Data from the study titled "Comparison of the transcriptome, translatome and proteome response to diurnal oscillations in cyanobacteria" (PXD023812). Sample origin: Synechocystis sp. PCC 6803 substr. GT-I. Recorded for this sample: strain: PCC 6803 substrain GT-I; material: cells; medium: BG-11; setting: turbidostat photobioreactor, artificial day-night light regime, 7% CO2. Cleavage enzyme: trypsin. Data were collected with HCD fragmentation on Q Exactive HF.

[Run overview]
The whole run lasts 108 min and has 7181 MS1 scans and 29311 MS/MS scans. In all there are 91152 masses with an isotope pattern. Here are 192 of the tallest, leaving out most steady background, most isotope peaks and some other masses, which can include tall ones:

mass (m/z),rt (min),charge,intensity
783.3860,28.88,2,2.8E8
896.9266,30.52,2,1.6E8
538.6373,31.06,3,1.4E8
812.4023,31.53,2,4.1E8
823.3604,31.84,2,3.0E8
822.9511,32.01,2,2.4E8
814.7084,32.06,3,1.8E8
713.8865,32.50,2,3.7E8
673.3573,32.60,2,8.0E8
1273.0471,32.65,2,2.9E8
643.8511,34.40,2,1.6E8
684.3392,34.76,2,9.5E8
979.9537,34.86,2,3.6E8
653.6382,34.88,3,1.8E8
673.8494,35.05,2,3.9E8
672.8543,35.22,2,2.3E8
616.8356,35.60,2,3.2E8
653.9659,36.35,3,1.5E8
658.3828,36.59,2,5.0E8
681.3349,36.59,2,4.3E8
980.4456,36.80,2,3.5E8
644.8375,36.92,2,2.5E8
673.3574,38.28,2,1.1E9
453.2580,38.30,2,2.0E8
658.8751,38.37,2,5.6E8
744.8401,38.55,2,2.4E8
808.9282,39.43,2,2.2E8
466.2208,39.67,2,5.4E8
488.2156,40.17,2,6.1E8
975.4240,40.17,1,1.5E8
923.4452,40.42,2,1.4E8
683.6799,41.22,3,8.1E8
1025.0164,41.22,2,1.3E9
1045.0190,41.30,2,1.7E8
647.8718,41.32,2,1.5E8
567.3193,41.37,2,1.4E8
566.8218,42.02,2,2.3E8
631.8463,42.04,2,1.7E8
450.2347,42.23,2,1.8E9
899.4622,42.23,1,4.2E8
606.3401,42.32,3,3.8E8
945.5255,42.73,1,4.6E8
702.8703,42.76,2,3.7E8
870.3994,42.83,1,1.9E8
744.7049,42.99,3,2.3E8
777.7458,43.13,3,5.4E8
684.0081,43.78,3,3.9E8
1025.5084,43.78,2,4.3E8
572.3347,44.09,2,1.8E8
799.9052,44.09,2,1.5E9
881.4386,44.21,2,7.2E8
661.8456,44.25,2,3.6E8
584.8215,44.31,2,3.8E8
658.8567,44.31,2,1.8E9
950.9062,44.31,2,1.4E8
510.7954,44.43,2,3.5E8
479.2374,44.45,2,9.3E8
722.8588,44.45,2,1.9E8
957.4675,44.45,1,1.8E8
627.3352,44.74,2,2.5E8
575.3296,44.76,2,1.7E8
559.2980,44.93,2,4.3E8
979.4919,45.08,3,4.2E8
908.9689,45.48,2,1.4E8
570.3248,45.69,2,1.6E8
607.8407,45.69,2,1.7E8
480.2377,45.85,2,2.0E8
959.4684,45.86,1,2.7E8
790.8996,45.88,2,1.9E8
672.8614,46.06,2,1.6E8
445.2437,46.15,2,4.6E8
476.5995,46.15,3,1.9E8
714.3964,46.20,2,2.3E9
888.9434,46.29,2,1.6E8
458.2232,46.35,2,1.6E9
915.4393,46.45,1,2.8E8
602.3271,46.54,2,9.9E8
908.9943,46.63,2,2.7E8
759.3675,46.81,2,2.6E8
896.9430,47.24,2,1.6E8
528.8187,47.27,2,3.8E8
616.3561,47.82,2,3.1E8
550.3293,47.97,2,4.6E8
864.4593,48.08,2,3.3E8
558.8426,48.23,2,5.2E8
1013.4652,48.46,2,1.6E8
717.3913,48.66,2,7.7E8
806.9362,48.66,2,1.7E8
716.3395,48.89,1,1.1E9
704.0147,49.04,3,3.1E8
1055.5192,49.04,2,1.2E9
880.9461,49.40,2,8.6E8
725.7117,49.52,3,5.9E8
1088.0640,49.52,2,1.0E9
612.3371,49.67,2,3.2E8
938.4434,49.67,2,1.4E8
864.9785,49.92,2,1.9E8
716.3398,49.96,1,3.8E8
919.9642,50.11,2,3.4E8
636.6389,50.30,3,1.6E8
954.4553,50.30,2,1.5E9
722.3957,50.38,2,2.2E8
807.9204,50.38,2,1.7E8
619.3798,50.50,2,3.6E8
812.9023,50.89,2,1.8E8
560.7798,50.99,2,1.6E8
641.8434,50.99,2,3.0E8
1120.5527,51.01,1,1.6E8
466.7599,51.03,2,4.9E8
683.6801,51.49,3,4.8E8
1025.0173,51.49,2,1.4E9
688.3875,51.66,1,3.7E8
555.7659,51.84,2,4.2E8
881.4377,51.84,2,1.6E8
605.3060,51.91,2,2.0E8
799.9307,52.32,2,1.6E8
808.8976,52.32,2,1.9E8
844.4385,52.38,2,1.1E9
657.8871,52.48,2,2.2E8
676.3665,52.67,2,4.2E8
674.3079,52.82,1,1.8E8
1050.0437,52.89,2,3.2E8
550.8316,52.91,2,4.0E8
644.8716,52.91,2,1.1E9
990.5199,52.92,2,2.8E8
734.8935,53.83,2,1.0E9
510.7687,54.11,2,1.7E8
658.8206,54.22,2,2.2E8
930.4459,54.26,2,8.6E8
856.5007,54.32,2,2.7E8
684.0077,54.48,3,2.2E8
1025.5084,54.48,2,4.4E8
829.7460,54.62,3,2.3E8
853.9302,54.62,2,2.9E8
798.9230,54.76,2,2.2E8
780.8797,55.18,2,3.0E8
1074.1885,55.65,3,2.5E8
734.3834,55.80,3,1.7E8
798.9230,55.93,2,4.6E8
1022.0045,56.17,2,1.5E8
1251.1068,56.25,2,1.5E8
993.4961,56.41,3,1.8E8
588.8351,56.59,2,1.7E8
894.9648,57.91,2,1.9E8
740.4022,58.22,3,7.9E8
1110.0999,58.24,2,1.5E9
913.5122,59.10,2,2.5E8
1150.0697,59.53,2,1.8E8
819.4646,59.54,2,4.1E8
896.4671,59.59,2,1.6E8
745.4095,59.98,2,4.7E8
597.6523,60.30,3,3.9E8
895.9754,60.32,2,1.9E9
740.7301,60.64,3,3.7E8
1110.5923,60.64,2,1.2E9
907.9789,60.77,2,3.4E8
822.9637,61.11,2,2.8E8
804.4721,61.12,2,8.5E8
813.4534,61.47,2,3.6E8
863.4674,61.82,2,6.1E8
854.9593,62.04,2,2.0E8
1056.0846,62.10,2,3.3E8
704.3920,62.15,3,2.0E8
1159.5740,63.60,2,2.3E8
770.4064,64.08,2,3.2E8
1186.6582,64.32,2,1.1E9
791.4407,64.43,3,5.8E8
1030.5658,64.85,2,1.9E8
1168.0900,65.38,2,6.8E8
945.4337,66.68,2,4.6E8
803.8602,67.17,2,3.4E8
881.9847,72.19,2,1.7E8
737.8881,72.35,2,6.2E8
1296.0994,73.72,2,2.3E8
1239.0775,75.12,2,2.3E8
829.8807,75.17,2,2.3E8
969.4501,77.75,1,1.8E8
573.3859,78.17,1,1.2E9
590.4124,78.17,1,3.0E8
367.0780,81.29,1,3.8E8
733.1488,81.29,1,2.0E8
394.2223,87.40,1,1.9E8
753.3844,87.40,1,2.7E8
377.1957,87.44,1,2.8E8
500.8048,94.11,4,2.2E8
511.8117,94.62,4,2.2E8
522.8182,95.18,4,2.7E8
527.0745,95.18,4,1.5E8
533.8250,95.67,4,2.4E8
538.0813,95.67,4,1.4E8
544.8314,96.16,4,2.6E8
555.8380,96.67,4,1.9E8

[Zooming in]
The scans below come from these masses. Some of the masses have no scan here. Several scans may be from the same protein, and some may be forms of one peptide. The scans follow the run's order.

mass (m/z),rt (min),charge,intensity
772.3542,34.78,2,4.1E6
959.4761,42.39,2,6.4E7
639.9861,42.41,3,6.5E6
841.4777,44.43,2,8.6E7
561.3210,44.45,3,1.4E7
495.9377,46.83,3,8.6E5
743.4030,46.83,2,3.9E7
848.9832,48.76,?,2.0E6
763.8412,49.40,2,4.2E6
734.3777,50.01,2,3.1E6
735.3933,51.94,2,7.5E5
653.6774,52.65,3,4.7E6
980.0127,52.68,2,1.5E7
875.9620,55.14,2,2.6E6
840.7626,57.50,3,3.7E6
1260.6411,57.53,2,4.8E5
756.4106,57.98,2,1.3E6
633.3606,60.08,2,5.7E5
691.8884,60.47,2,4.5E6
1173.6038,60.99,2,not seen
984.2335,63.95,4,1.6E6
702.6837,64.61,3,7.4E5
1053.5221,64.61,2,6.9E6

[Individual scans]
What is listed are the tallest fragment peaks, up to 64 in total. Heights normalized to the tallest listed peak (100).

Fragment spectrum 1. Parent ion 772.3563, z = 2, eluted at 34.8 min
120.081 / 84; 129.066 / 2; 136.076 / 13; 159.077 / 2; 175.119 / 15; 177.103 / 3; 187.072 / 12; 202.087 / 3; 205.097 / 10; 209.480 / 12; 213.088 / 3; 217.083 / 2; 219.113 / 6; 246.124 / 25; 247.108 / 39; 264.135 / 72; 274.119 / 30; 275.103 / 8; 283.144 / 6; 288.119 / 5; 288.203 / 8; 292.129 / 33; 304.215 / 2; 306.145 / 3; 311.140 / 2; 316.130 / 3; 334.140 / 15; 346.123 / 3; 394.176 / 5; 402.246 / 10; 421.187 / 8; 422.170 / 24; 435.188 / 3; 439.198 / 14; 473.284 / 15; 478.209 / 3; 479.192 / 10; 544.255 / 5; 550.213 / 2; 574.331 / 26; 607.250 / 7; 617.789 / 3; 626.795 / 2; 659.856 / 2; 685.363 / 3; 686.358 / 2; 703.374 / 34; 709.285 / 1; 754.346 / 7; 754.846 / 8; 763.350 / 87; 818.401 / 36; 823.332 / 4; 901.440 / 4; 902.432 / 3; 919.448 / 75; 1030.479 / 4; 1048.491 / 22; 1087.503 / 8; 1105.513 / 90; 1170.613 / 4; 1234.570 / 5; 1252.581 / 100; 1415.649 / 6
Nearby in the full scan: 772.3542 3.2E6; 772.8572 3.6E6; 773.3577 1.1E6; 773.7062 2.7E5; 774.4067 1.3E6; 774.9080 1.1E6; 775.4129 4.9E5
Best candidate: QYFGETDETANLR 99%
Protein: Triosephosphate isomerase (tpiA, Q59994)
Fragment assignments: 120.08 -> immonium F, 136.08 -> immonium Y, 159.08 -> int GE-CO, 175.12 -> y1, 177.10 -> int FG-CO, 187.07 -> int GE, 205.10 -> int FG, 217.08 -> int TD, 264.14 -> a2, 274.12 -> b2-H2O, 275.10 -> b2-NH3, 283.14 -> int YF-CO, 288.12 -> int GET, 288.20 -> y2, 292.13 -> b2, 311.14 -> int YF, 316.13 -> int FGE-H2O, 334.14 -> int FGE, 346.12 -> int ETD, 402.25 -> y3, 421.19 -> b3-H2O, 422.17 -> b3-NH3, 435.19 -> int FGET, 439.20 -> b3, 473.28 -> y4, 478.21 -> b4-H2O, 479.19 -> b4-NH3, 544.26 -> y10-H2O++, 574.33 -> y5, 607.25 -> b5-H2O, 617.79 -> y11-H2O++, 626.80 -> y11++, 685.36 -> y6-H2O, 703.37 -> y6, 709.29 -> b6-NH3, 763.35 -> parent-H2O++, 818.40 -> y7, 823.33 -> b7-H2O, 901.44 -> y8-H2O, 919.45 -> y8, 1030.48 -> y9-H2O, 1048.49 -> y9, 1087.50 -> y10-H2O, 1105.51 -> y10, 1234.57 -> y11-H2O, 1252.58 -> y11, 1415.65 -> y12

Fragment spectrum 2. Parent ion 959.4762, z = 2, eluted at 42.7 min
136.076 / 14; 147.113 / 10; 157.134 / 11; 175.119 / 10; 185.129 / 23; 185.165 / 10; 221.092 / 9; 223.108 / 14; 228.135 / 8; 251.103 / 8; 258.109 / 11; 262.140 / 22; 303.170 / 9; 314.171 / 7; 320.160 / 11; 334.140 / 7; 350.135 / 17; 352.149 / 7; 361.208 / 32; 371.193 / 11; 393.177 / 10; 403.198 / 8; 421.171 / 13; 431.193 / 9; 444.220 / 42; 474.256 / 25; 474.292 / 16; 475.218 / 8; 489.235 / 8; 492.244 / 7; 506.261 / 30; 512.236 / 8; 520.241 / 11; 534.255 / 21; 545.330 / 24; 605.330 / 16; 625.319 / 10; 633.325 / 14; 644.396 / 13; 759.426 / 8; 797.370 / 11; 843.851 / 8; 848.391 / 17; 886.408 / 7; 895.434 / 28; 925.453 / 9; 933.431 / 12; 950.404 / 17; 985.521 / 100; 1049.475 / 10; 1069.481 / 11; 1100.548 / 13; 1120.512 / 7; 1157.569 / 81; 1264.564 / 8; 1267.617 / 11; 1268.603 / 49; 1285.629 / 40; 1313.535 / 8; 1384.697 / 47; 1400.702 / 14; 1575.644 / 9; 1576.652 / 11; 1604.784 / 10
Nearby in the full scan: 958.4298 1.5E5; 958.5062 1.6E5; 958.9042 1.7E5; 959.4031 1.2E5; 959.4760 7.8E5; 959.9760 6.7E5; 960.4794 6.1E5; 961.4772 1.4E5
Best candidate: LAEGYVQGDPEDVAIVDK 99%
Protein: Sll1762 protein (sll1762, P73643)
Fragment assignments: 136.08 -> immonium Y, 147.11 -> y1, 157.13 -> a2, 185.13 -> b2, 221.09 -> int GY, 228.14 -> int VQ, 258.11 -> int AEG, 262.14 -> y2, 314.17 -> b3, 320.16 -> int GYV, 350.14 -> int EGY, 361.21 -> y3, 371.19 -> b4, 421.17 -> int AEGY, 474.29 -> y4, 506.26 -> a5, 512.24 -> int PEDVA, 534.26 -> b5, 545.33 -> y5, 605.33 -> a6, 625.32 -> int PEDVAI, 633.33 -> b6, 644.40 -> y6, 759.43 -> y7, 933.43 -> b9, 985.52 -> y9, 1100.55 -> y10, 1157.57 -> y11, 1267.62 -> y12-H2O, 1268.60 -> y12-NH3, 1285.63 -> y12, 1384.70 -> y13, 1604.78 -> y15

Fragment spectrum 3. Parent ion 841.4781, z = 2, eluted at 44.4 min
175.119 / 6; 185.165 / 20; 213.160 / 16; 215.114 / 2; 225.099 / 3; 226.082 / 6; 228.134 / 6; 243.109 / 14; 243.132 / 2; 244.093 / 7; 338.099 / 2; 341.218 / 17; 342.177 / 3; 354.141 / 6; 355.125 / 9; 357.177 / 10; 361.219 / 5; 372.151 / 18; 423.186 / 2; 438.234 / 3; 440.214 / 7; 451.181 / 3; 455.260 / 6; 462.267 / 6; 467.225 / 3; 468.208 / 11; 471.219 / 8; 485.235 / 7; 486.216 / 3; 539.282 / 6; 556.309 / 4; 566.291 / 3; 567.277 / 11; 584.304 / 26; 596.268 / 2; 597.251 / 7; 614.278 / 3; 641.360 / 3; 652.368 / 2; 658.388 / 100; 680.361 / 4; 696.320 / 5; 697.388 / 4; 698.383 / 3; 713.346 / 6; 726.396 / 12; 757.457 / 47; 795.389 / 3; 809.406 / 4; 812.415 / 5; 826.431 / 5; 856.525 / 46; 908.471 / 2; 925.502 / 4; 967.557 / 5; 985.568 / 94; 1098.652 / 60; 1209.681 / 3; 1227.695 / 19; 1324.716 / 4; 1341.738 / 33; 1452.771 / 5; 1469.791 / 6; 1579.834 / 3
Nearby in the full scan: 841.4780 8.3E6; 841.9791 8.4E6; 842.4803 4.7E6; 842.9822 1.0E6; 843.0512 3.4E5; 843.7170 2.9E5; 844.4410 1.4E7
Best candidate: IVQNEIEVVPVTSVR 99%
Protein: Sll1762 protein (sll1762, P73643)
Fragment assignments: 175.12 -> y1, 185.17 -> a2, 213.16 -> b2, 215.11 -> int QN-CO, 226.08 -> int NE-H2O, 228.13 -> int VQ, 243.11 -> int QN, 243.13 -> int EI, 244.09 -> int NE, 341.22 -> b3, 342.18 -> int VQN, 354.14 -> int QNE-H2O, 357.18 -> int NEI, 361.22 -> y3, 372.15 -> int QNE, 438.23 -> b4-NH3, 455.26 -> b4, 462.27 -> y4, 471.22 -> int VQNE, 485.24 -> int QNEI, 486.22 -> int NEIE, 556.31 -> a5, 566.29 -> b5-H2O, 567.28 -> b5-NH3, 584.30 -> b5, 641.36 -> y6-NH3, 658.39 -> y6, 680.36 -> b6-NH3, 697.39 -> b6, 726.40 -> y13-H2O++, 757.46 -> y7, 809.41 -> b7-NH3, 826.43 -> b7, 856.53 -> y8, 908.47 -> b8-NH3, 925.50 -> b8, 967.56 -> y9-H2O, 985.57 -> y9, 1098.65 -> y10, 1209.68 -> y11-H2O, 1227.70 -> y11, 1324.72 -> y12-NH3, 1341.74 -> y12, 1452.77 -> y13-NH3, 1469.79 -> y13

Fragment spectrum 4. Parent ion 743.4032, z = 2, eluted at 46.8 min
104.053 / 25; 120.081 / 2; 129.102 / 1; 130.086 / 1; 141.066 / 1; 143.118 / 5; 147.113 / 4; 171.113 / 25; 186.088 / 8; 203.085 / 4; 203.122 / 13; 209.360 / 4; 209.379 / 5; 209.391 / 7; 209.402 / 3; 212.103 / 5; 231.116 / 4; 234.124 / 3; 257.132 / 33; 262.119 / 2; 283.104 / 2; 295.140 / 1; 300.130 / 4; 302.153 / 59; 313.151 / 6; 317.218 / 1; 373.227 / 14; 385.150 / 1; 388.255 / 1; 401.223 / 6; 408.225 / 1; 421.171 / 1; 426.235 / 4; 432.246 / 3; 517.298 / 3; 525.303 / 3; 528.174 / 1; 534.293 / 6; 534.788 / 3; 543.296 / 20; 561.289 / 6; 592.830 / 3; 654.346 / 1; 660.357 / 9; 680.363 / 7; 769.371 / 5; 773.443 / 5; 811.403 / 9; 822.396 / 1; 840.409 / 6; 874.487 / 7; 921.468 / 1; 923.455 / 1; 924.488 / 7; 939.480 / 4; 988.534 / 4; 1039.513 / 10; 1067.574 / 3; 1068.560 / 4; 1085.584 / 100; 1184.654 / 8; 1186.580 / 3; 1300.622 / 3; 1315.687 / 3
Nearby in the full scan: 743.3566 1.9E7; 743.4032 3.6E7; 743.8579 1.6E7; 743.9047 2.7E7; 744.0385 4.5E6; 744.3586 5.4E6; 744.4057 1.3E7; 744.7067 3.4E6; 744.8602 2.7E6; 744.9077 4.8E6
Best candidate: VAMVPNTIVEDAVK 99%
Protein: Sll1762 protein (sll1762, P73643)
Fragment assignments: 104.05 -> immonium M, 129.10 -> y1-H2O, 130.09 -> y1-NH3, 143.12 -> a2, 147.11 -> y1, 171.11 -> b2, 203.09 -> int AM, 203.12 -> int MV-CO, 212.10 -> int PN, 231.12 -> int MV, 295.14 -> int PNT-H2O, 302.15 -> b3, 313.15 -> int PNT, 317.22 -> y3, 373.23 -> a4, 401.22 -> b4, 426.24 -> int PNTI, 432.25 -> y4, 525.30 -> int PNTIV, 534.29 -> y10-H2O++, 534.79 -> y10-NH3++, 543.30 -> y10++, 561.29 -> y5, 592.83 -> y11++, 654.35 -> int PNTIVE, 660.36 -> y6, 773.44 -> y7, 874.49 -> y8, 988.53 -> y9, 1067.57 -> y10-H2O, 1068.56 -> y10-NH3, 1085.58 -> y10, 1184.65 -> y11, 1315.69 -> y12
Likely co-fragmented peptide: ANNFDLMYEQIK/2 at m/z 743.36, with 186.09 -> b2, 300.13 -> b3, 388.26 -> y3, 517.30 -> y4, 680.36 -> y5, 811.40 -> y6, 924.49 -> y7, 1039.51 -> y8, 1186.58 -> y9, 1300.62 -> y10

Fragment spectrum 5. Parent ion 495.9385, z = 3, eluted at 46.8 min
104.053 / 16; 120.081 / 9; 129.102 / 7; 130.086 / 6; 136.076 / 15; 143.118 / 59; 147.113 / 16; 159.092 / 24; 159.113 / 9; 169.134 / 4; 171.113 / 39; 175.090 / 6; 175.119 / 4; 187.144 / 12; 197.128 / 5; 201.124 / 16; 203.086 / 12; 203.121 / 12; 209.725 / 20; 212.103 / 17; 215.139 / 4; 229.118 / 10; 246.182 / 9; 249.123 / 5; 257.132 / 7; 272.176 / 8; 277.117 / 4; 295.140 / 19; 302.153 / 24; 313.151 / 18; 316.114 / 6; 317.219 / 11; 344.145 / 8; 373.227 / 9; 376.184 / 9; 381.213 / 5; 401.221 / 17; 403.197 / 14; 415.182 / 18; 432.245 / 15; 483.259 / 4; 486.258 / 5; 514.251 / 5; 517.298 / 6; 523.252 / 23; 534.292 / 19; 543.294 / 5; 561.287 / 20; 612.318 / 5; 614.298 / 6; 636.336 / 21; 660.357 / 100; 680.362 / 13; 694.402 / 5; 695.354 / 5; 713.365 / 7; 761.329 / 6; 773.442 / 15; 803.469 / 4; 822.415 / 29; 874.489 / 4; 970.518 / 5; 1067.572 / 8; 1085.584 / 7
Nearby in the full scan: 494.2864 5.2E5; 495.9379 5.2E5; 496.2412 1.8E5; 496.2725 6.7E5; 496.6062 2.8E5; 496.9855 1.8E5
The same neutral mass as scan 4, in a different charge state and at about the same time. Recurring here: scan 4's y3, y4, y5, y6, y7, y8, y10 and y10++.
Best candidate: VAMVPNTIVEDAVK 99%
Protein: Sll1762 protein (sll1762, P73643)
Fragment assignments: 104.05 -> immonium M, 129.10 -> y1-H2O, 130.09 -> y1-NH3, 143.12 -> a2, 147.11 -> y1, 159.11 -> y3++, 169.13 -> int VP-CO, 171.11 -> b2, 175.09 -> int AM-CO, 187.14 -> int TI-CO, 197.13 -> int VP, 201.12 -> int VE-CO, 203.09 -> int AM, 212.10 -> int PN, 215.14 -> int TI, 229.12 -> int VE, 246.18 -> y2, 295.14 -> int PNT-H2O, 302.15 -> b3, 313.15 -> int PNT, 316.11 -> int EDA, 317.22 -> y3, 344.15 -> int VED, 373.23 -> a4, 401.22 -> b4, 415.18 -> int VEDA, 432.25 -> y4, 486.26 -> y9-NH3++, 534.29 -> y10-H2O++, 543.29 -> y10++, 561.29 -> y5, 612.32 -> b6, 660.36 -> y6, 695.35 -> b7-H2O, 713.37 -> b7, 773.44 -> y7, 874.49 -> y8, 970.52 -> y9-H2O, 1067.57 -> y10-H2O, 1085.58 -> y10
Likely co-fragmented peptide: AVWLFNDK/2 at m/z 496.76, with 376.18 -> y3, 523.25 -> y4, 636.34 -> y5, 822.42 -> y6

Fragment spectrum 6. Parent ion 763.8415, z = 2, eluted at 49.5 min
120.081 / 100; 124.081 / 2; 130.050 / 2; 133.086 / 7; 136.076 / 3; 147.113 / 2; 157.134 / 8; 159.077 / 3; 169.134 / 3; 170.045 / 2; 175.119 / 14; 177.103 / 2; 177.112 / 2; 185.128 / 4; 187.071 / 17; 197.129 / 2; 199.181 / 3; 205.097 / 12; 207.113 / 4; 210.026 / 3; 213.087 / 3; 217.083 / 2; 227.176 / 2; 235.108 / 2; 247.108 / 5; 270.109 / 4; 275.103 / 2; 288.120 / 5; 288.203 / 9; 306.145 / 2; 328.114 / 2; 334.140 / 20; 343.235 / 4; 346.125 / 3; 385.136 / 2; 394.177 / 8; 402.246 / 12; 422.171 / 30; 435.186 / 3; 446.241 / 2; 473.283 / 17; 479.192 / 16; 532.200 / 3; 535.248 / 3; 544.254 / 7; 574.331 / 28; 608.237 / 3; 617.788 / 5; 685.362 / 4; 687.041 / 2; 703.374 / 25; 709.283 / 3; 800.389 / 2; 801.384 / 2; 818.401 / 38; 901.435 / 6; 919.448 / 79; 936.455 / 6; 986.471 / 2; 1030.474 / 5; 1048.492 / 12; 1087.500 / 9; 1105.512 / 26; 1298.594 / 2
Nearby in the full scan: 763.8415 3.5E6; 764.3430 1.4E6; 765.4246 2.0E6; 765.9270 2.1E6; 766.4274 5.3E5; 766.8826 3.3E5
Relative to scan 1, the neutral mass is about 17.03 Da lighter. Recurring here: that scan's y3, y4, y5, y6, y7, y8, y9 and y10. Shifted by that mass: scan 1's b2 to 275.10, b3 to 422.17.
Best candidate: [Gln->pyro-Glu]-QYFGETDETANLR 99%
Protein: Triosephosphate isomerase (tpiA, Q59994)
Fragment assignments: 120.08 -> immonium F, 136.08 -> immonium Y, 159.08 -> int GE-CO, 175.12 -> y1, 177.10 -> int FG-CO, 187.07 -> int GE, 205.10 -> int FG, 217.08 -> int TD, 247.11 -> a2, 270.11 -> int GET-H2O, 275.10 -> b2, 288.12 -> int GET, 288.20 -> y2, 328.11 -> int ETD-H2O, 334.14 -> int FGE, 346.13 -> int ETD, 394.18 -> a3, 402.25 -> y3, 422.17 -> b3, 435.19 -> int FGET, 473.28 -> y4, 479.19 -> b4, 544.25 -> y10-H2O++, 574.33 -> y5, 608.24 -> b5, 617.79 -> y11-H2O++, 685.36 -> y6-H2O, 703.37 -> y6, 709.28 -> b6, 800.39 -> y7-H2O, 818.40 -> y7, 901.44 -> y8-H2O, 919.45 -> y8, 1030.47 -> y9-H2O, 1048.49 -> y9, 1087.50 -> y10-H2O, 1105.51 -> y10

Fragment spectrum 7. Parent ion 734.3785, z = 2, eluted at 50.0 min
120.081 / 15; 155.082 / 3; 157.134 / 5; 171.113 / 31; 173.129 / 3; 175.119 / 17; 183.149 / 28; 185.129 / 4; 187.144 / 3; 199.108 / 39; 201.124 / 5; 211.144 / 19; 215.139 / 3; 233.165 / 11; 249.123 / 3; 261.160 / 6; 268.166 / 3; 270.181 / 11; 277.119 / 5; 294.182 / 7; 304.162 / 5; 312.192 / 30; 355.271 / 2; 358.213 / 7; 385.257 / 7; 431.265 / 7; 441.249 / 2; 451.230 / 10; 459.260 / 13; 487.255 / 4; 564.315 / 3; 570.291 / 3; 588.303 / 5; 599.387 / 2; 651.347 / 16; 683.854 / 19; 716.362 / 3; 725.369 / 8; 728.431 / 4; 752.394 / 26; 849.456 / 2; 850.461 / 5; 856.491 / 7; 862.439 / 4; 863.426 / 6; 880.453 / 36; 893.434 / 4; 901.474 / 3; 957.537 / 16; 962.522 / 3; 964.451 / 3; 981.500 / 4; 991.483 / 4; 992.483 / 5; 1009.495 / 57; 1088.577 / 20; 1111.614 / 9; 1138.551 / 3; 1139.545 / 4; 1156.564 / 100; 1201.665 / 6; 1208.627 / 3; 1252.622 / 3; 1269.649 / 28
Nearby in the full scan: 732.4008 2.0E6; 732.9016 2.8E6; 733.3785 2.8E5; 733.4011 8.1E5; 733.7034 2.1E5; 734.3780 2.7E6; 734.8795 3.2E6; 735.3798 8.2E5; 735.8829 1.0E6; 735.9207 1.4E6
Best candidate: TPIFEQTSLFER 99%
Protein: Histidine--tRNA ligase (hisS, Q55653)
Fragment assignments: 120.08 -> immonium F, 171.11 -> a2, 173.13 -> int SL-CO, 175.12 -> y1, 183.15 -> int PI-CO, 199.11 -> b2, 201.12 -> int SL, 211.14 -> int PI, 233.17 -> int IF-CO, 249.12 -> int FE-CO, 261.16 -> int IF, 277.12 -> int FE, 294.18 -> b3-H2O, 304.16 -> y2, 312.19 -> b3, 358.21 -> int PIF, 431.27 -> a4, 441.25 -> b4-H2O, 451.23 -> y3, 459.26 -> b4, 487.26 -> int PIFE, 564.32 -> y4, 570.29 -> b5-H2O, 588.30 -> b5, 651.35 -> y5, 683.85 -> y11++, 716.36 -> b6, 725.37 -> parent-H2O++, 752.39 -> y6, 862.44 -> y7-H2O, 863.43 -> y7-NH3, 880.45 -> y7, 991.48 -> y8-H2O, 1009.50 -> y8, 1138.55 -> y9-H2O, 1139.55 -> y9-NH3, 1156.56 -> y9, 1252.62 -> y10-NH3, 1269.65 -> y10

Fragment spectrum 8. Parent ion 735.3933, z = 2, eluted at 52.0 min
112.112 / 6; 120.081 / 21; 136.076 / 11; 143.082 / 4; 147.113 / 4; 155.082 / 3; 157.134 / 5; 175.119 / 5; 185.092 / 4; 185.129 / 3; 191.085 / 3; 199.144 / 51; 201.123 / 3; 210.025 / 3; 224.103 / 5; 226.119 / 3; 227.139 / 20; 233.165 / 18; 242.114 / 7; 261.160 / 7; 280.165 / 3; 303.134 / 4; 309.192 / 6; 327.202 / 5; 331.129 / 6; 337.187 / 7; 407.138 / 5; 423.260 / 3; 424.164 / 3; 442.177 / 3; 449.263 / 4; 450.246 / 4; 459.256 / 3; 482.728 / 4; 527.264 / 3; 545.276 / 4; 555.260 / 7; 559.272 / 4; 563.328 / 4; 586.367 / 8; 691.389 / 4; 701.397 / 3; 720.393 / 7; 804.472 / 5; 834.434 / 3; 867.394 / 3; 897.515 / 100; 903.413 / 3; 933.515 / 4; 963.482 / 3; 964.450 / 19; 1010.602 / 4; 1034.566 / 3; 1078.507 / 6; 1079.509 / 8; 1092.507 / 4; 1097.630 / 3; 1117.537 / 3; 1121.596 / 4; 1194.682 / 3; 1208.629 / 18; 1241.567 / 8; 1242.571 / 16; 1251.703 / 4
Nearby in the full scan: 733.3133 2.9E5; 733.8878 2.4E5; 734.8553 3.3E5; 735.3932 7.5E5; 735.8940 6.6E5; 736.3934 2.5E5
Best candidate: SMGPSIPVDINALR 99%
Protein: Large ribosomal subunit protein uL1 (rplA, P36236)
Fragment assignments: 175.12 -> y1, 191.09 -> a2, 224.10 -> int GPS-H2O, 242.11 -> int GPS, 442.18 -> b5-H2O, 449.26 -> y8++, 555.26 -> b6-H2O, 586.37 -> y5, 701.40 -> y6, 897.52 -> y8, 1010.60 -> y9, 1097.63 -> y10, 1194.68 -> y11, 1251.70 -> y12

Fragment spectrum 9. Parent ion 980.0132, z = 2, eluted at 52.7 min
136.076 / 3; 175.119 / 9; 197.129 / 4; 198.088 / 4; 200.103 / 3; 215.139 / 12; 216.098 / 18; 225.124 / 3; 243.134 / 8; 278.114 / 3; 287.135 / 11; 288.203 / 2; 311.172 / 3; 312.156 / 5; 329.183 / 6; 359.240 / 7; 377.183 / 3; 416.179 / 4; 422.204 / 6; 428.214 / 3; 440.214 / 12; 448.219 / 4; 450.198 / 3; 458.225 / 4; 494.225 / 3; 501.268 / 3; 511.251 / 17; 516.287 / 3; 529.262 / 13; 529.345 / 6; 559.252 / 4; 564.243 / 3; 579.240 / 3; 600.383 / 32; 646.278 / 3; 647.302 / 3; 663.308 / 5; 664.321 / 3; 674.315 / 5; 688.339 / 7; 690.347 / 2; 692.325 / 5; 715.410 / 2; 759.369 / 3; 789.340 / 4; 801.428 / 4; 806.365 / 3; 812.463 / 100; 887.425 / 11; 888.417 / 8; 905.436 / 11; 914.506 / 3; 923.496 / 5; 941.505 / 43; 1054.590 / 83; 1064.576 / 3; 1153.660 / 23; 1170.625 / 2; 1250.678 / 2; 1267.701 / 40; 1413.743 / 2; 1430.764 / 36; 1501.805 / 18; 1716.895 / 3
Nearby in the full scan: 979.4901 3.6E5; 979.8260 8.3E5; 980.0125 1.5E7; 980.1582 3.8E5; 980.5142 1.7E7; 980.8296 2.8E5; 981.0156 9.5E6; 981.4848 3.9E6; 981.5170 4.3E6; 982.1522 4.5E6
Best candidate: EISQAYNVLEPDAGIALR 99%
Protein: Putative peroxiredoxin sll0755 (sll0755, Q55624)
Fragment assignments: 136.08 -> immonium Y, 175.12 -> y1, 198.09 -> int SQ-H2O, 200.10 -> int QA, 215.14 -> a2, 216.10 -> int SQ, 225.12 -> b2-H2O, 243.13 -> b2, 278.11 -> int YN, 287.14 -> int SQA, 288.20 -> y2, 311.17 -> int ISQ-H2O, 312.16 -> b3-H2O, 329.18 -> int ISQ, 359.24 -> y3, 377.18 -> int YNV, 440.21 -> b4-H2O, 448.22 -> int AYNV, 450.20 -> int SQAY, 458.23 -> b4, 501.27 -> a5, 511.25 -> b5-H2O, 529.26 -> b5, 529.35 -> y5, 600.38 -> y6, 674.32 -> b6-H2O, 692.33 -> b6, 715.41 -> y7, 789.34 -> b7-NH3, 806.37 -> b7, 812.46 -> y8, 887.43 -> b8-H2O, 888.42 -> b8-NH3, 905.44 -> b8, 923.50 -> y9-H2O, 941.51 -> y9, 1054.59 -> y10, 1153.66 -> y11, 1250.68 -> y12-NH3, 1267.70 -> y12, 1413.74 -> y13-NH3, 1430.76 -> y13, 1501.81 -> y14, 1716.90 -> y16

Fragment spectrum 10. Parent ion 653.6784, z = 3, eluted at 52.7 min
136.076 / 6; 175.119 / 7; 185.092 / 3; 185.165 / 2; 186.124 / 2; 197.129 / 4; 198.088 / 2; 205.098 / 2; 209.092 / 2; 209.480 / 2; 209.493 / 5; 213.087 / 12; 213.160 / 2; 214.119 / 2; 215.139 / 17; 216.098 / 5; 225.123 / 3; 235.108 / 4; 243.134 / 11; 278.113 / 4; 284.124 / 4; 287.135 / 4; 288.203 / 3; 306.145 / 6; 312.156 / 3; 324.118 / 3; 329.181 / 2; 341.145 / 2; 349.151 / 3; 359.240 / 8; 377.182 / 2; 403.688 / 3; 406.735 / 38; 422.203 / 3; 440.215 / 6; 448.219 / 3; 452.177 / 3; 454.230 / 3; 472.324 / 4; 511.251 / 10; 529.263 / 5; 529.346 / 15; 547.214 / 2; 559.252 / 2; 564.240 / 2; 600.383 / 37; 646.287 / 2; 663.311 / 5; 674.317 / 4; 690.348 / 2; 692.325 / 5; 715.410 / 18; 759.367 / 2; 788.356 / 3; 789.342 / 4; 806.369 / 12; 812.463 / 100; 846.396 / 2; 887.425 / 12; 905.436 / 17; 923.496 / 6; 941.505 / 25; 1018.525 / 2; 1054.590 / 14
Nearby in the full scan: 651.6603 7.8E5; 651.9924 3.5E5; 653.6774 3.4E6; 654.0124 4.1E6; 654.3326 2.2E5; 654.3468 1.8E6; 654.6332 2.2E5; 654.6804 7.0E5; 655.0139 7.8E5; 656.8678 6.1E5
The same neutral mass as scan 9, at another charge and at about the same time. Recurring here: scan 9's y2, y3, y5, y6, y7, y8, y9 and y10.
Best candidate: EISQAYNVLEPDAGIALR 99%
Protein: Putative peroxiredoxin sll0755 (sll0755, Q55624)
Fragment assignments: 136.08 -> immonium Y, 175.12 -> y1, 185.09 -> int PD-CO, 185.17 -> int VL-CO, 186.12 -> int NV-CO, 198.09 -> int SQ-H2O, 213.09 -> int PD, 213.16 -> int VL, 214.12 -> int NV, 215.14 -> a2, 216.10 -> int SQ, 225.12 -> b2-H2O, 235.11 -> int AY, 243.13 -> b2, 278.11 -> int YN, 284.12 -> int PDA, 287.14 -> int SQA, 288.20 -> y2, 312.16 -> b3-H2O, 329.18 -> int ISQ, 341.15 -> int PDAG, 349.15 -> int AYN, 359.24 -> y3, 377.18 -> int YNV, 406.74 -> y8++, 440.22 -> b4-H2O, 448.22 -> int AYNV, 454.23 -> int PDAGI, 472.32 -> y4, 511.25 -> b5-H2O, 529.26 -> b5, 529.35 -> y5, 600.38 -> y6, 674.32 -> b6-H2O, 692.33 -> b6, 715.41 -> y7, 788.36 -> b7-H2O, 789.34 -> b7-NH3, 806.37 -> b7, 812.46 -> y8, 887.43 -> b8-H2O, 905.44 -> b8, 923.50 -> y9-H2O, 941.51 -> y9, 1018.53 -> b9, 1054.59 -> y10

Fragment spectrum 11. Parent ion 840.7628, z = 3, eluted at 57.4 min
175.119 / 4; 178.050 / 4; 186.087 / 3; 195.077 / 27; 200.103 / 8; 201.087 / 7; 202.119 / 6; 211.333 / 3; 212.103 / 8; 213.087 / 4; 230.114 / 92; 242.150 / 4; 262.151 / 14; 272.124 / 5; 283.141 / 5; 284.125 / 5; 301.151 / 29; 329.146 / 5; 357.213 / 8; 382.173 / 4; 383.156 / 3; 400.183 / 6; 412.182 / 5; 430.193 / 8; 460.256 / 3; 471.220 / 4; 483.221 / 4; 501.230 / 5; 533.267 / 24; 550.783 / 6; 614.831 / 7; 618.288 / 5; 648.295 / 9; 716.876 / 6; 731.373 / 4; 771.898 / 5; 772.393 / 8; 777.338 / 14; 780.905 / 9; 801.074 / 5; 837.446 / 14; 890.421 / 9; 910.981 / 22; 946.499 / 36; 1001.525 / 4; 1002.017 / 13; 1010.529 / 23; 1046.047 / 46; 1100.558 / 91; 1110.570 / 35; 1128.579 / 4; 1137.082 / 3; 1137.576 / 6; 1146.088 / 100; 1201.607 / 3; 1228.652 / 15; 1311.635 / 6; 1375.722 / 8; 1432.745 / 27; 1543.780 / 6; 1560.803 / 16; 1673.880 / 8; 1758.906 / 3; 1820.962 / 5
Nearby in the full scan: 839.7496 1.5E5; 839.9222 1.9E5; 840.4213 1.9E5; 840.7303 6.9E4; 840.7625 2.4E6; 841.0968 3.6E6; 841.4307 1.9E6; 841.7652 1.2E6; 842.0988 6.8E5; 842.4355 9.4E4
Best candidate: TQAEAQAFLQGFKPLIEDAAESR 99%
Protein: Triosephosphate isomerase (tpiA, Q59994)
Fragment assignments: 175.12 -> y1, 186.09 -> int QG, 200.10 -> int QA, 201.09 -> int AE, 202.12 -> a2, 212.10 -> b2-H2O, 213.09 -> b2-NH3, 230.11 -> b2, 242.15 -> int LQ, 262.15 -> y2, 272.12 -> int AEA, 283.14 -> b3-H2O, 284.13 -> b3-NH3, 301.15 -> b3, 329.15 -> int QAE, 400.18 -> int QAEA, 412.18 -> b4-H2O, 430.19 -> b4, 460.26 -> int QAFL, 483.22 -> b5-H2O, 501.23 -> b5, 533.27 -> y5, 550.78 -> y10++, 614.83 -> y11++, 648.30 -> y6, 716.88 -> y13++, 771.90 -> y14-H2O++, 772.39 -> y14-NH3++, 777.34 -> y7, 780.91 -> y14++, 837.45 -> y15++, 890.42 -> y8, 910.98 -> y16++, 946.50 -> y17++, 1001.53 -> y18-H2O++, 1002.02 -> y18-NH3++, 1010.53 -> y18++, 1046.05 -> y19++, 1100.56 -> y10, 1110.57 -> y20++, 1137.08 -> y21-H2O++, 1137.58 -> y21-NH3++, 1146.09 -> y21++, 1201.61 -> y22-NH3++, 1228.65 -> y11, 1375.72 -> y12, 1432.75 -> y13, 1543.78 -> y14-NH3, 1560.80 -> y14, 1673.88 -> y15, 1820.96 -> y16

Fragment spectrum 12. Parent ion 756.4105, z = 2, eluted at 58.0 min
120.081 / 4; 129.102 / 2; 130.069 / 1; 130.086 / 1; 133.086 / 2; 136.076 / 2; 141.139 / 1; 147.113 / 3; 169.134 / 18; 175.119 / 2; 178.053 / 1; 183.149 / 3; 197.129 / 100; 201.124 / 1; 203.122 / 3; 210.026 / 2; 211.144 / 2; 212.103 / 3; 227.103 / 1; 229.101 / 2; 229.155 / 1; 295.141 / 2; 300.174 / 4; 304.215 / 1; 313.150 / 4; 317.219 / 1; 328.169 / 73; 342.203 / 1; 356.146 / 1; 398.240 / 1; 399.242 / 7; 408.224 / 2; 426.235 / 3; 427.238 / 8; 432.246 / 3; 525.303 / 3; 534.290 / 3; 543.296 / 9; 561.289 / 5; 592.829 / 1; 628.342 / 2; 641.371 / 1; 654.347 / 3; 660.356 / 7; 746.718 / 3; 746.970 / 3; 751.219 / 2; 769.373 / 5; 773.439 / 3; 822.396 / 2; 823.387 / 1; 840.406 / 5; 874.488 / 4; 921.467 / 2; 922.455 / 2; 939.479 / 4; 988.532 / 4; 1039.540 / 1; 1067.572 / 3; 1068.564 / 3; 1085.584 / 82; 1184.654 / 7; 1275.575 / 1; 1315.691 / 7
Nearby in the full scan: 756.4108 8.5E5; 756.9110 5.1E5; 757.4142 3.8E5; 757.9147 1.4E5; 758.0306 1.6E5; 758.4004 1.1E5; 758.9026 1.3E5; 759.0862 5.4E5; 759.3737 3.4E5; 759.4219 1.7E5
Compared with scan 5, this peptide measures about 26.01 Da heavier. Recurring here: that scan's y3, y4, y5, y6, y7, y8, y10 and y10++. Shifted by that mass: scan 5's b2 to 197.13, b3 to 328.17, b4 to 427.24.
Best candidate: [Delta:H(2)C(2)]-VAMVPNTIVEDAVK 85%
Protein: Sll1762 protein (sll1762, P73643)
Fragment assignments: 129.10 -> y1-H2O, 130.09 -> y1-NH3, 147.11 -> y1, 169.13 -> a2, 197.13 -> b2, 212.10 -> int PN, 229.16 -> y2-NH3, 295.14 -> int PNT-H2O, 300.17 -> a3, 313.15 -> int PNT, 317.22 -> y3, 328.17 -> b3, 342.20 -> int IVE, 399.24 -> a4, 426.24 -> int PNTI, 427.24 -> b4, 432.25 -> y4, 525.30 -> int PNTIV, 534.29 -> y10-H2O++, 543.30 -> y10++, 561.29 -> y5, 592.83 -> y11++, 654.35 -> int PNTIVE, 660.36 -> y6, 773.44 -> y7, 874.49 -> y8, 988.53 -> y9, 1067.57 -> y10-H2O, 1068.56 -> y10-NH3, 1085.58 -> y10, 1184.65 -> y11, 1315.69 -> y12

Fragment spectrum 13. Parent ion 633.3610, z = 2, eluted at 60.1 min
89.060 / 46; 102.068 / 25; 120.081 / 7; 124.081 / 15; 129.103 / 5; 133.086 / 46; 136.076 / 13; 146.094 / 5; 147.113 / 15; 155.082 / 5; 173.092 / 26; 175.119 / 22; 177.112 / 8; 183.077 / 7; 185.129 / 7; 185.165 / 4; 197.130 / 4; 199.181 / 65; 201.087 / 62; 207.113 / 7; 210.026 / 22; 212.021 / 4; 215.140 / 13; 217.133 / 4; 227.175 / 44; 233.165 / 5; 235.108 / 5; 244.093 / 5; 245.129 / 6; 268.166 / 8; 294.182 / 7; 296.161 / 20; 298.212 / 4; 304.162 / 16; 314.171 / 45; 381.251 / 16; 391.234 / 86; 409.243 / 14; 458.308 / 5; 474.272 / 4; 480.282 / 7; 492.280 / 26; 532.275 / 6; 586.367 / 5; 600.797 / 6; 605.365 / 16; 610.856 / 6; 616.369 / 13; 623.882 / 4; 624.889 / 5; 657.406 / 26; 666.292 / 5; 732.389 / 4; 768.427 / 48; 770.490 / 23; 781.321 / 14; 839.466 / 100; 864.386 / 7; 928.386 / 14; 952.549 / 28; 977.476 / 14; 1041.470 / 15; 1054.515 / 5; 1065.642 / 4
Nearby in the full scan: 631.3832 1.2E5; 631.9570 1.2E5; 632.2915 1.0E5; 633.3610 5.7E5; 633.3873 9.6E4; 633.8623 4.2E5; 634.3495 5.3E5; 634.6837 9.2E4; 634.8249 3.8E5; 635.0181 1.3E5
Best candidate: EALIAYLTPFK 99%
Protein: Histidine--tRNA ligase (hisS, Q55653)
Fragment assignments: 120.08 -> immonium F, 129.10 -> y1-H2O, 136.08 -> immonium Y, 147.11 -> y1, 173.09 -> a2, 183.08 -> b2-H2O, 185.13 -> int AL, 197.13 -> int LT-H2O, 199.18 -> int LI-CO, 201.09 -> b2, 207.11 -> int AY-CO, 215.14 -> int LT, 217.13 -> int PF-CO, 227.18 -> int LI, 235.11 -> int AY, 245.13 -> int PF, 294.18 -> y2, 296.16 -> b3-H2O, 298.21 -> int ALI, 314.17 -> b3, 391.23 -> y3, 409.24 -> b4-H2O, 474.27 -> y4-H2O, 480.28 -> b5-H2O, 492.28 -> y4, 605.37 -> y5, 768.43 -> y6, 839.47 -> y7, 952.55 -> y8, 1065.64 -> y9
Likely co-fragmented peptide: EIAGDGTTTATIIAQALVR/3 at m/z 634.35, with 175.12 -> y1, 458.31 -> y4, 586.37 -> y5, 657.41 -> y6, 770.49 -> y7

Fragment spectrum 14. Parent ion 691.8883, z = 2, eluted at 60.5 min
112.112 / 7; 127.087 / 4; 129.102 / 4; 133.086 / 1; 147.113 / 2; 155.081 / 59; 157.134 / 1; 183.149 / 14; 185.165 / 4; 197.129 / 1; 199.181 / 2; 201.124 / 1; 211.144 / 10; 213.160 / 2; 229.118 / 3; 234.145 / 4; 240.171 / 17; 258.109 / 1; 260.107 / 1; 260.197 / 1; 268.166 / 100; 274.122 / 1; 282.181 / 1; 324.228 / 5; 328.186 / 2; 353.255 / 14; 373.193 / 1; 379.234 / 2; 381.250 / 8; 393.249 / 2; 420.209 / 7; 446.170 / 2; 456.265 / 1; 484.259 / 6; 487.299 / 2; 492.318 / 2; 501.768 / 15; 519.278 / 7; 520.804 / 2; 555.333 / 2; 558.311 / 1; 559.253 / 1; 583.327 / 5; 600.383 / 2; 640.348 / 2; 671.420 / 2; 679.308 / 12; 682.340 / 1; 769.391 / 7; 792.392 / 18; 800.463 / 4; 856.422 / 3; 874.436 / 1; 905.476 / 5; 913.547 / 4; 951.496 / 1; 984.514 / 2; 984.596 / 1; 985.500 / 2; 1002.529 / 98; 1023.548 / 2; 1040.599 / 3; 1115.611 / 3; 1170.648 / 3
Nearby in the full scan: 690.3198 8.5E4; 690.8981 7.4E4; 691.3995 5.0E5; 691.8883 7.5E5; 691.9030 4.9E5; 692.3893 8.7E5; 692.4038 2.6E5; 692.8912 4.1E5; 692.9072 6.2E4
Best candidate: [Delta:H(2)C(2)]-AGLIPILC[Carbamidomethyl]VGESK 85%
Protein: Triosephosphate isomerase (tpiA, Q59994)
Fragment assignments: 127.09 -> a2, 129.10 -> y1-H2O, 147.11 -> y1, 155.08 -> b2, 183.15 -> int IP-CO, 211.14 -> int IP, 234.15 -> y2, 240.17 -> a3, 260.11 -> int C[Carbamidomethyl]V, 268.17 -> b3, 274.12 -> int LC[Carbamidomethyl], 324.23 -> int LIP, 353.26 -> a4, 373.19 -> int LC[Carbamidomethyl]V, 381.25 -> b4, 420.21 -> y4, 446.17 -> int C[Carbamidomethyl]VGE, 484.26 -> int PILC[Carbamidomethyl], 501.77 -> y9++, 519.28 -> y5, 558.31 -> y10++, 583.33 -> int PILC[Carbamidomethyl]V, 640.35 -> int PILC[Carbamidomethyl]VG, 679.31 -> y6, 792.39 -> y7, 905.48 -> y8, 984.51 -> y9-H2O, 985.50 -> y9-NH3, 1002.53 -> y9, 1115.61 -> y10

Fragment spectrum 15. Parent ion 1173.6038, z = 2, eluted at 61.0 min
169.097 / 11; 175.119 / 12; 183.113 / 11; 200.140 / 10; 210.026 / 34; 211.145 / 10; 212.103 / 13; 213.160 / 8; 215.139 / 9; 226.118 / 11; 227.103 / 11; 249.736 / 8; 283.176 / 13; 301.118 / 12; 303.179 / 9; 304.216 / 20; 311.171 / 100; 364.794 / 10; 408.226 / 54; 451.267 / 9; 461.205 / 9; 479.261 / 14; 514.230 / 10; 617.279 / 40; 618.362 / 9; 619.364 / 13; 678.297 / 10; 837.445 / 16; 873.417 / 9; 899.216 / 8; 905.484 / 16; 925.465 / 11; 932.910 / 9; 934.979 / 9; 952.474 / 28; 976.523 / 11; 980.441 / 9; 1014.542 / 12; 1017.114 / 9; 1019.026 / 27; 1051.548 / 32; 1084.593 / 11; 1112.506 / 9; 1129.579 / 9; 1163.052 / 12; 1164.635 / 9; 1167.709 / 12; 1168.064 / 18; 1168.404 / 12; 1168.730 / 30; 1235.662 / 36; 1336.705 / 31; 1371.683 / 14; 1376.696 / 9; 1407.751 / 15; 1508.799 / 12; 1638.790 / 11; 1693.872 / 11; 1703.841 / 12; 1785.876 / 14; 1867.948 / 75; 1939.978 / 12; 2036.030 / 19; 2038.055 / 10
Best candidate: [Delta:H(2)C(2)]-VGQPAPDFTATAIVDQSFQTVK 90%
Protein: Putative peroxiredoxin sll0755 (sll0755, Q55624)
Fragment assignments: 169.10 -> int PA, 183.11 -> b2, 213.16 -> int IV, 226.12 -> int QP, 283.18 -> a3, 311.17 -> b3, 408.23 -> b4, 451.27 -> a5, 461.21 -> int PDFT, 479.26 -> b5, 837.45 -> y7, 925.47 -> y17-H2O++, 952.47 -> y8, 1051.55 -> y9, 1164.64 -> y10, 1235.66 -> y11, 1336.71 -> y12, 1407.75 -> y13, 1508.80 -> y14, 1867.95 -> y17, 2036.03 -> y19

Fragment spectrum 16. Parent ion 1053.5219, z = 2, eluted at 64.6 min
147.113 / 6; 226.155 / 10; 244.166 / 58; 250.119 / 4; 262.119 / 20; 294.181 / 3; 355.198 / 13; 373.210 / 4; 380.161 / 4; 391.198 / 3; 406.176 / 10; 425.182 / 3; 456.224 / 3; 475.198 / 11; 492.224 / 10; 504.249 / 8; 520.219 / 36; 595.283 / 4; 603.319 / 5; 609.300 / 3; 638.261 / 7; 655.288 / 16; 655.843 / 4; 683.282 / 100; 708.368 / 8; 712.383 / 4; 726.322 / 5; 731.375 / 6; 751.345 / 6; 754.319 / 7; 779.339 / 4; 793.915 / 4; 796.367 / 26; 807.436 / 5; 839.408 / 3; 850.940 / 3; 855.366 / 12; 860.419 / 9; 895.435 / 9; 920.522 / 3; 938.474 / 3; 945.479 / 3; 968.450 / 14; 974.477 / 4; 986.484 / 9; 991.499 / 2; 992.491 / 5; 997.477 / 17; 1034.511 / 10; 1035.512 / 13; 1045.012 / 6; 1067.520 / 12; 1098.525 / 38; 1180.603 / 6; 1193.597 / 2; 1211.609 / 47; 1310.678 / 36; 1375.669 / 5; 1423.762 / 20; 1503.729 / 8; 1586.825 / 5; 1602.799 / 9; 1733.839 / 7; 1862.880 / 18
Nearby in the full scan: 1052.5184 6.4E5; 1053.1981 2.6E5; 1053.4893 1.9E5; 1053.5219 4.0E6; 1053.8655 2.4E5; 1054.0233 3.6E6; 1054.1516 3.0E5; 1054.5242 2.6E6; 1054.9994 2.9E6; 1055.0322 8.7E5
Best candidate: [Gln->pyro-Glu]-QFFNYLVITHEQVMEPK 99%
Protein: Sll1762 protein (sll1762, P73643)
Fragment assignments: 147.11 -> y1, 226.16 -> y2-H2O, 244.17 -> y2, 262.12 -> int FN, 355.20 -> y3-H2O, 373.21 -> y3, 391.20 -> int NYL, 406.18 -> b3, 425.18 -> int FNY, 492.22 -> a4, 504.25 -> y4, 520.22 -> b4, 603.32 -> y5, 655.29 -> a5, 655.84 -> y11++, 683.28 -> b5, 712.38 -> y12++, 731.38 -> y6, 779.34 -> b6-NH3, 793.92 -> y13++, 796.37 -> b6, 850.94 -> y14++, 860.42 -> y7, 895.44 -> b7, 991.50 -> b8-NH3, 997.48 -> y8, 1045.01 -> parent-NH3++, 1098.53 -> y9, 1193.60 -> y10-H2O, 1211.61 -> y10, 1310.68 -> y11, 1375.67 -> b11, 1423.76 -> y12, 1503.73 -> b12, 1586.83 -> y13, 1602.80 -> b13, 1733.84 -> b14, 1862.88 -> b15

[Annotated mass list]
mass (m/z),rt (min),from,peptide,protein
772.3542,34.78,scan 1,QYFGETDETANLR,tpiA
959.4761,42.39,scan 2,LAEGYVQGDPEDVAIVDK,Sll1762 protein (P73643)
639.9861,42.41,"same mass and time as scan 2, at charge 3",LAEGYVQGDPEDVAIVDK,Sll1762 protein (P73643)
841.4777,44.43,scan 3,IVQNEIEVVPVTSVR,Sll1762 protein (P73643)
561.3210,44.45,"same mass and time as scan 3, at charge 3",IVQNEIEVVPVTSVR,Sll1762 protein (P73643)
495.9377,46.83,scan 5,VAMVPNTIVEDAVK,Sll1762 protein (P73643)
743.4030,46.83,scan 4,VAMVPNTIVEDAVK,Sll1762 protein (P73643)
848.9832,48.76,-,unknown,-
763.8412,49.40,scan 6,[Gln->pyro-Glu]-QYFGETDETANLR,tpiA
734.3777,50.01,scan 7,TPIFEQTSLFER,hisS
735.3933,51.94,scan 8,SMGPSIPVDINALR,rplA
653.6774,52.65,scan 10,EISQAYNVLEPDAGIALR,sll0755
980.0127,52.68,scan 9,EISQAYNVLEPDAGIALR,sll0755
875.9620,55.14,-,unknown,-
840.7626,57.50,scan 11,TQAEAQAFLQGFKPLIEDAAESR,tpiA
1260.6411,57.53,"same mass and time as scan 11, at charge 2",TQAEAQAFLQGFKPLIEDAAESR,tpiA
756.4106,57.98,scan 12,[Delta:H(2)C(2)]-VAMVPNTIVEDAVK,Sll1762 protein (P73643)
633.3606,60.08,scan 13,EALIAYLTPFK,hisS
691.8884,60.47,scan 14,[Delta:H(2)C(2)]-AGLIPILC[Carbamidomethyl]VGESK,tpiA
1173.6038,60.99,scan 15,[Delta:H(2)C(2)]-VGQPAPDFTATAIVDQSFQTVK,sll0755
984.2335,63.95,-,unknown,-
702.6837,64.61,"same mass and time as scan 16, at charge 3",[Gln->pyro-Glu]-QFFNYLVITHEQVMEPK,Sll1762 protein (P73643)
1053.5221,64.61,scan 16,[Gln->pyro-Glu]-QFFNYLVITHEQVMEPK,Sll1762 protein (P73643)

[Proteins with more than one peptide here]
- Scans 1, 6, 11 and 14: 3 peptides of Triosephosphate isomerase (tpiA, Q59994). These scans cover residues 15-37, 101-113 and 120-132 of its 242 residues.
- Scans 2, 3, 4, 5, 12 and 16: 4 peptides of Sll1762 protein (sll1762, P73643). These scans cover residues 233-261, 329-346 and 363-379 of its 382 residues.
- Scans 7 and 13: 2 peptides of Histidine--tRNA ligase (hisS, Q55653). These scans cover residues 42-53 and 178-188 of its 447 residues.
- Scans 9, 10 and 15: 2 peptides of Putative peroxiredoxin sll0755 (sll0755, Q55624). These scans cover residues 7-28 and 109-126 of its 200 residues.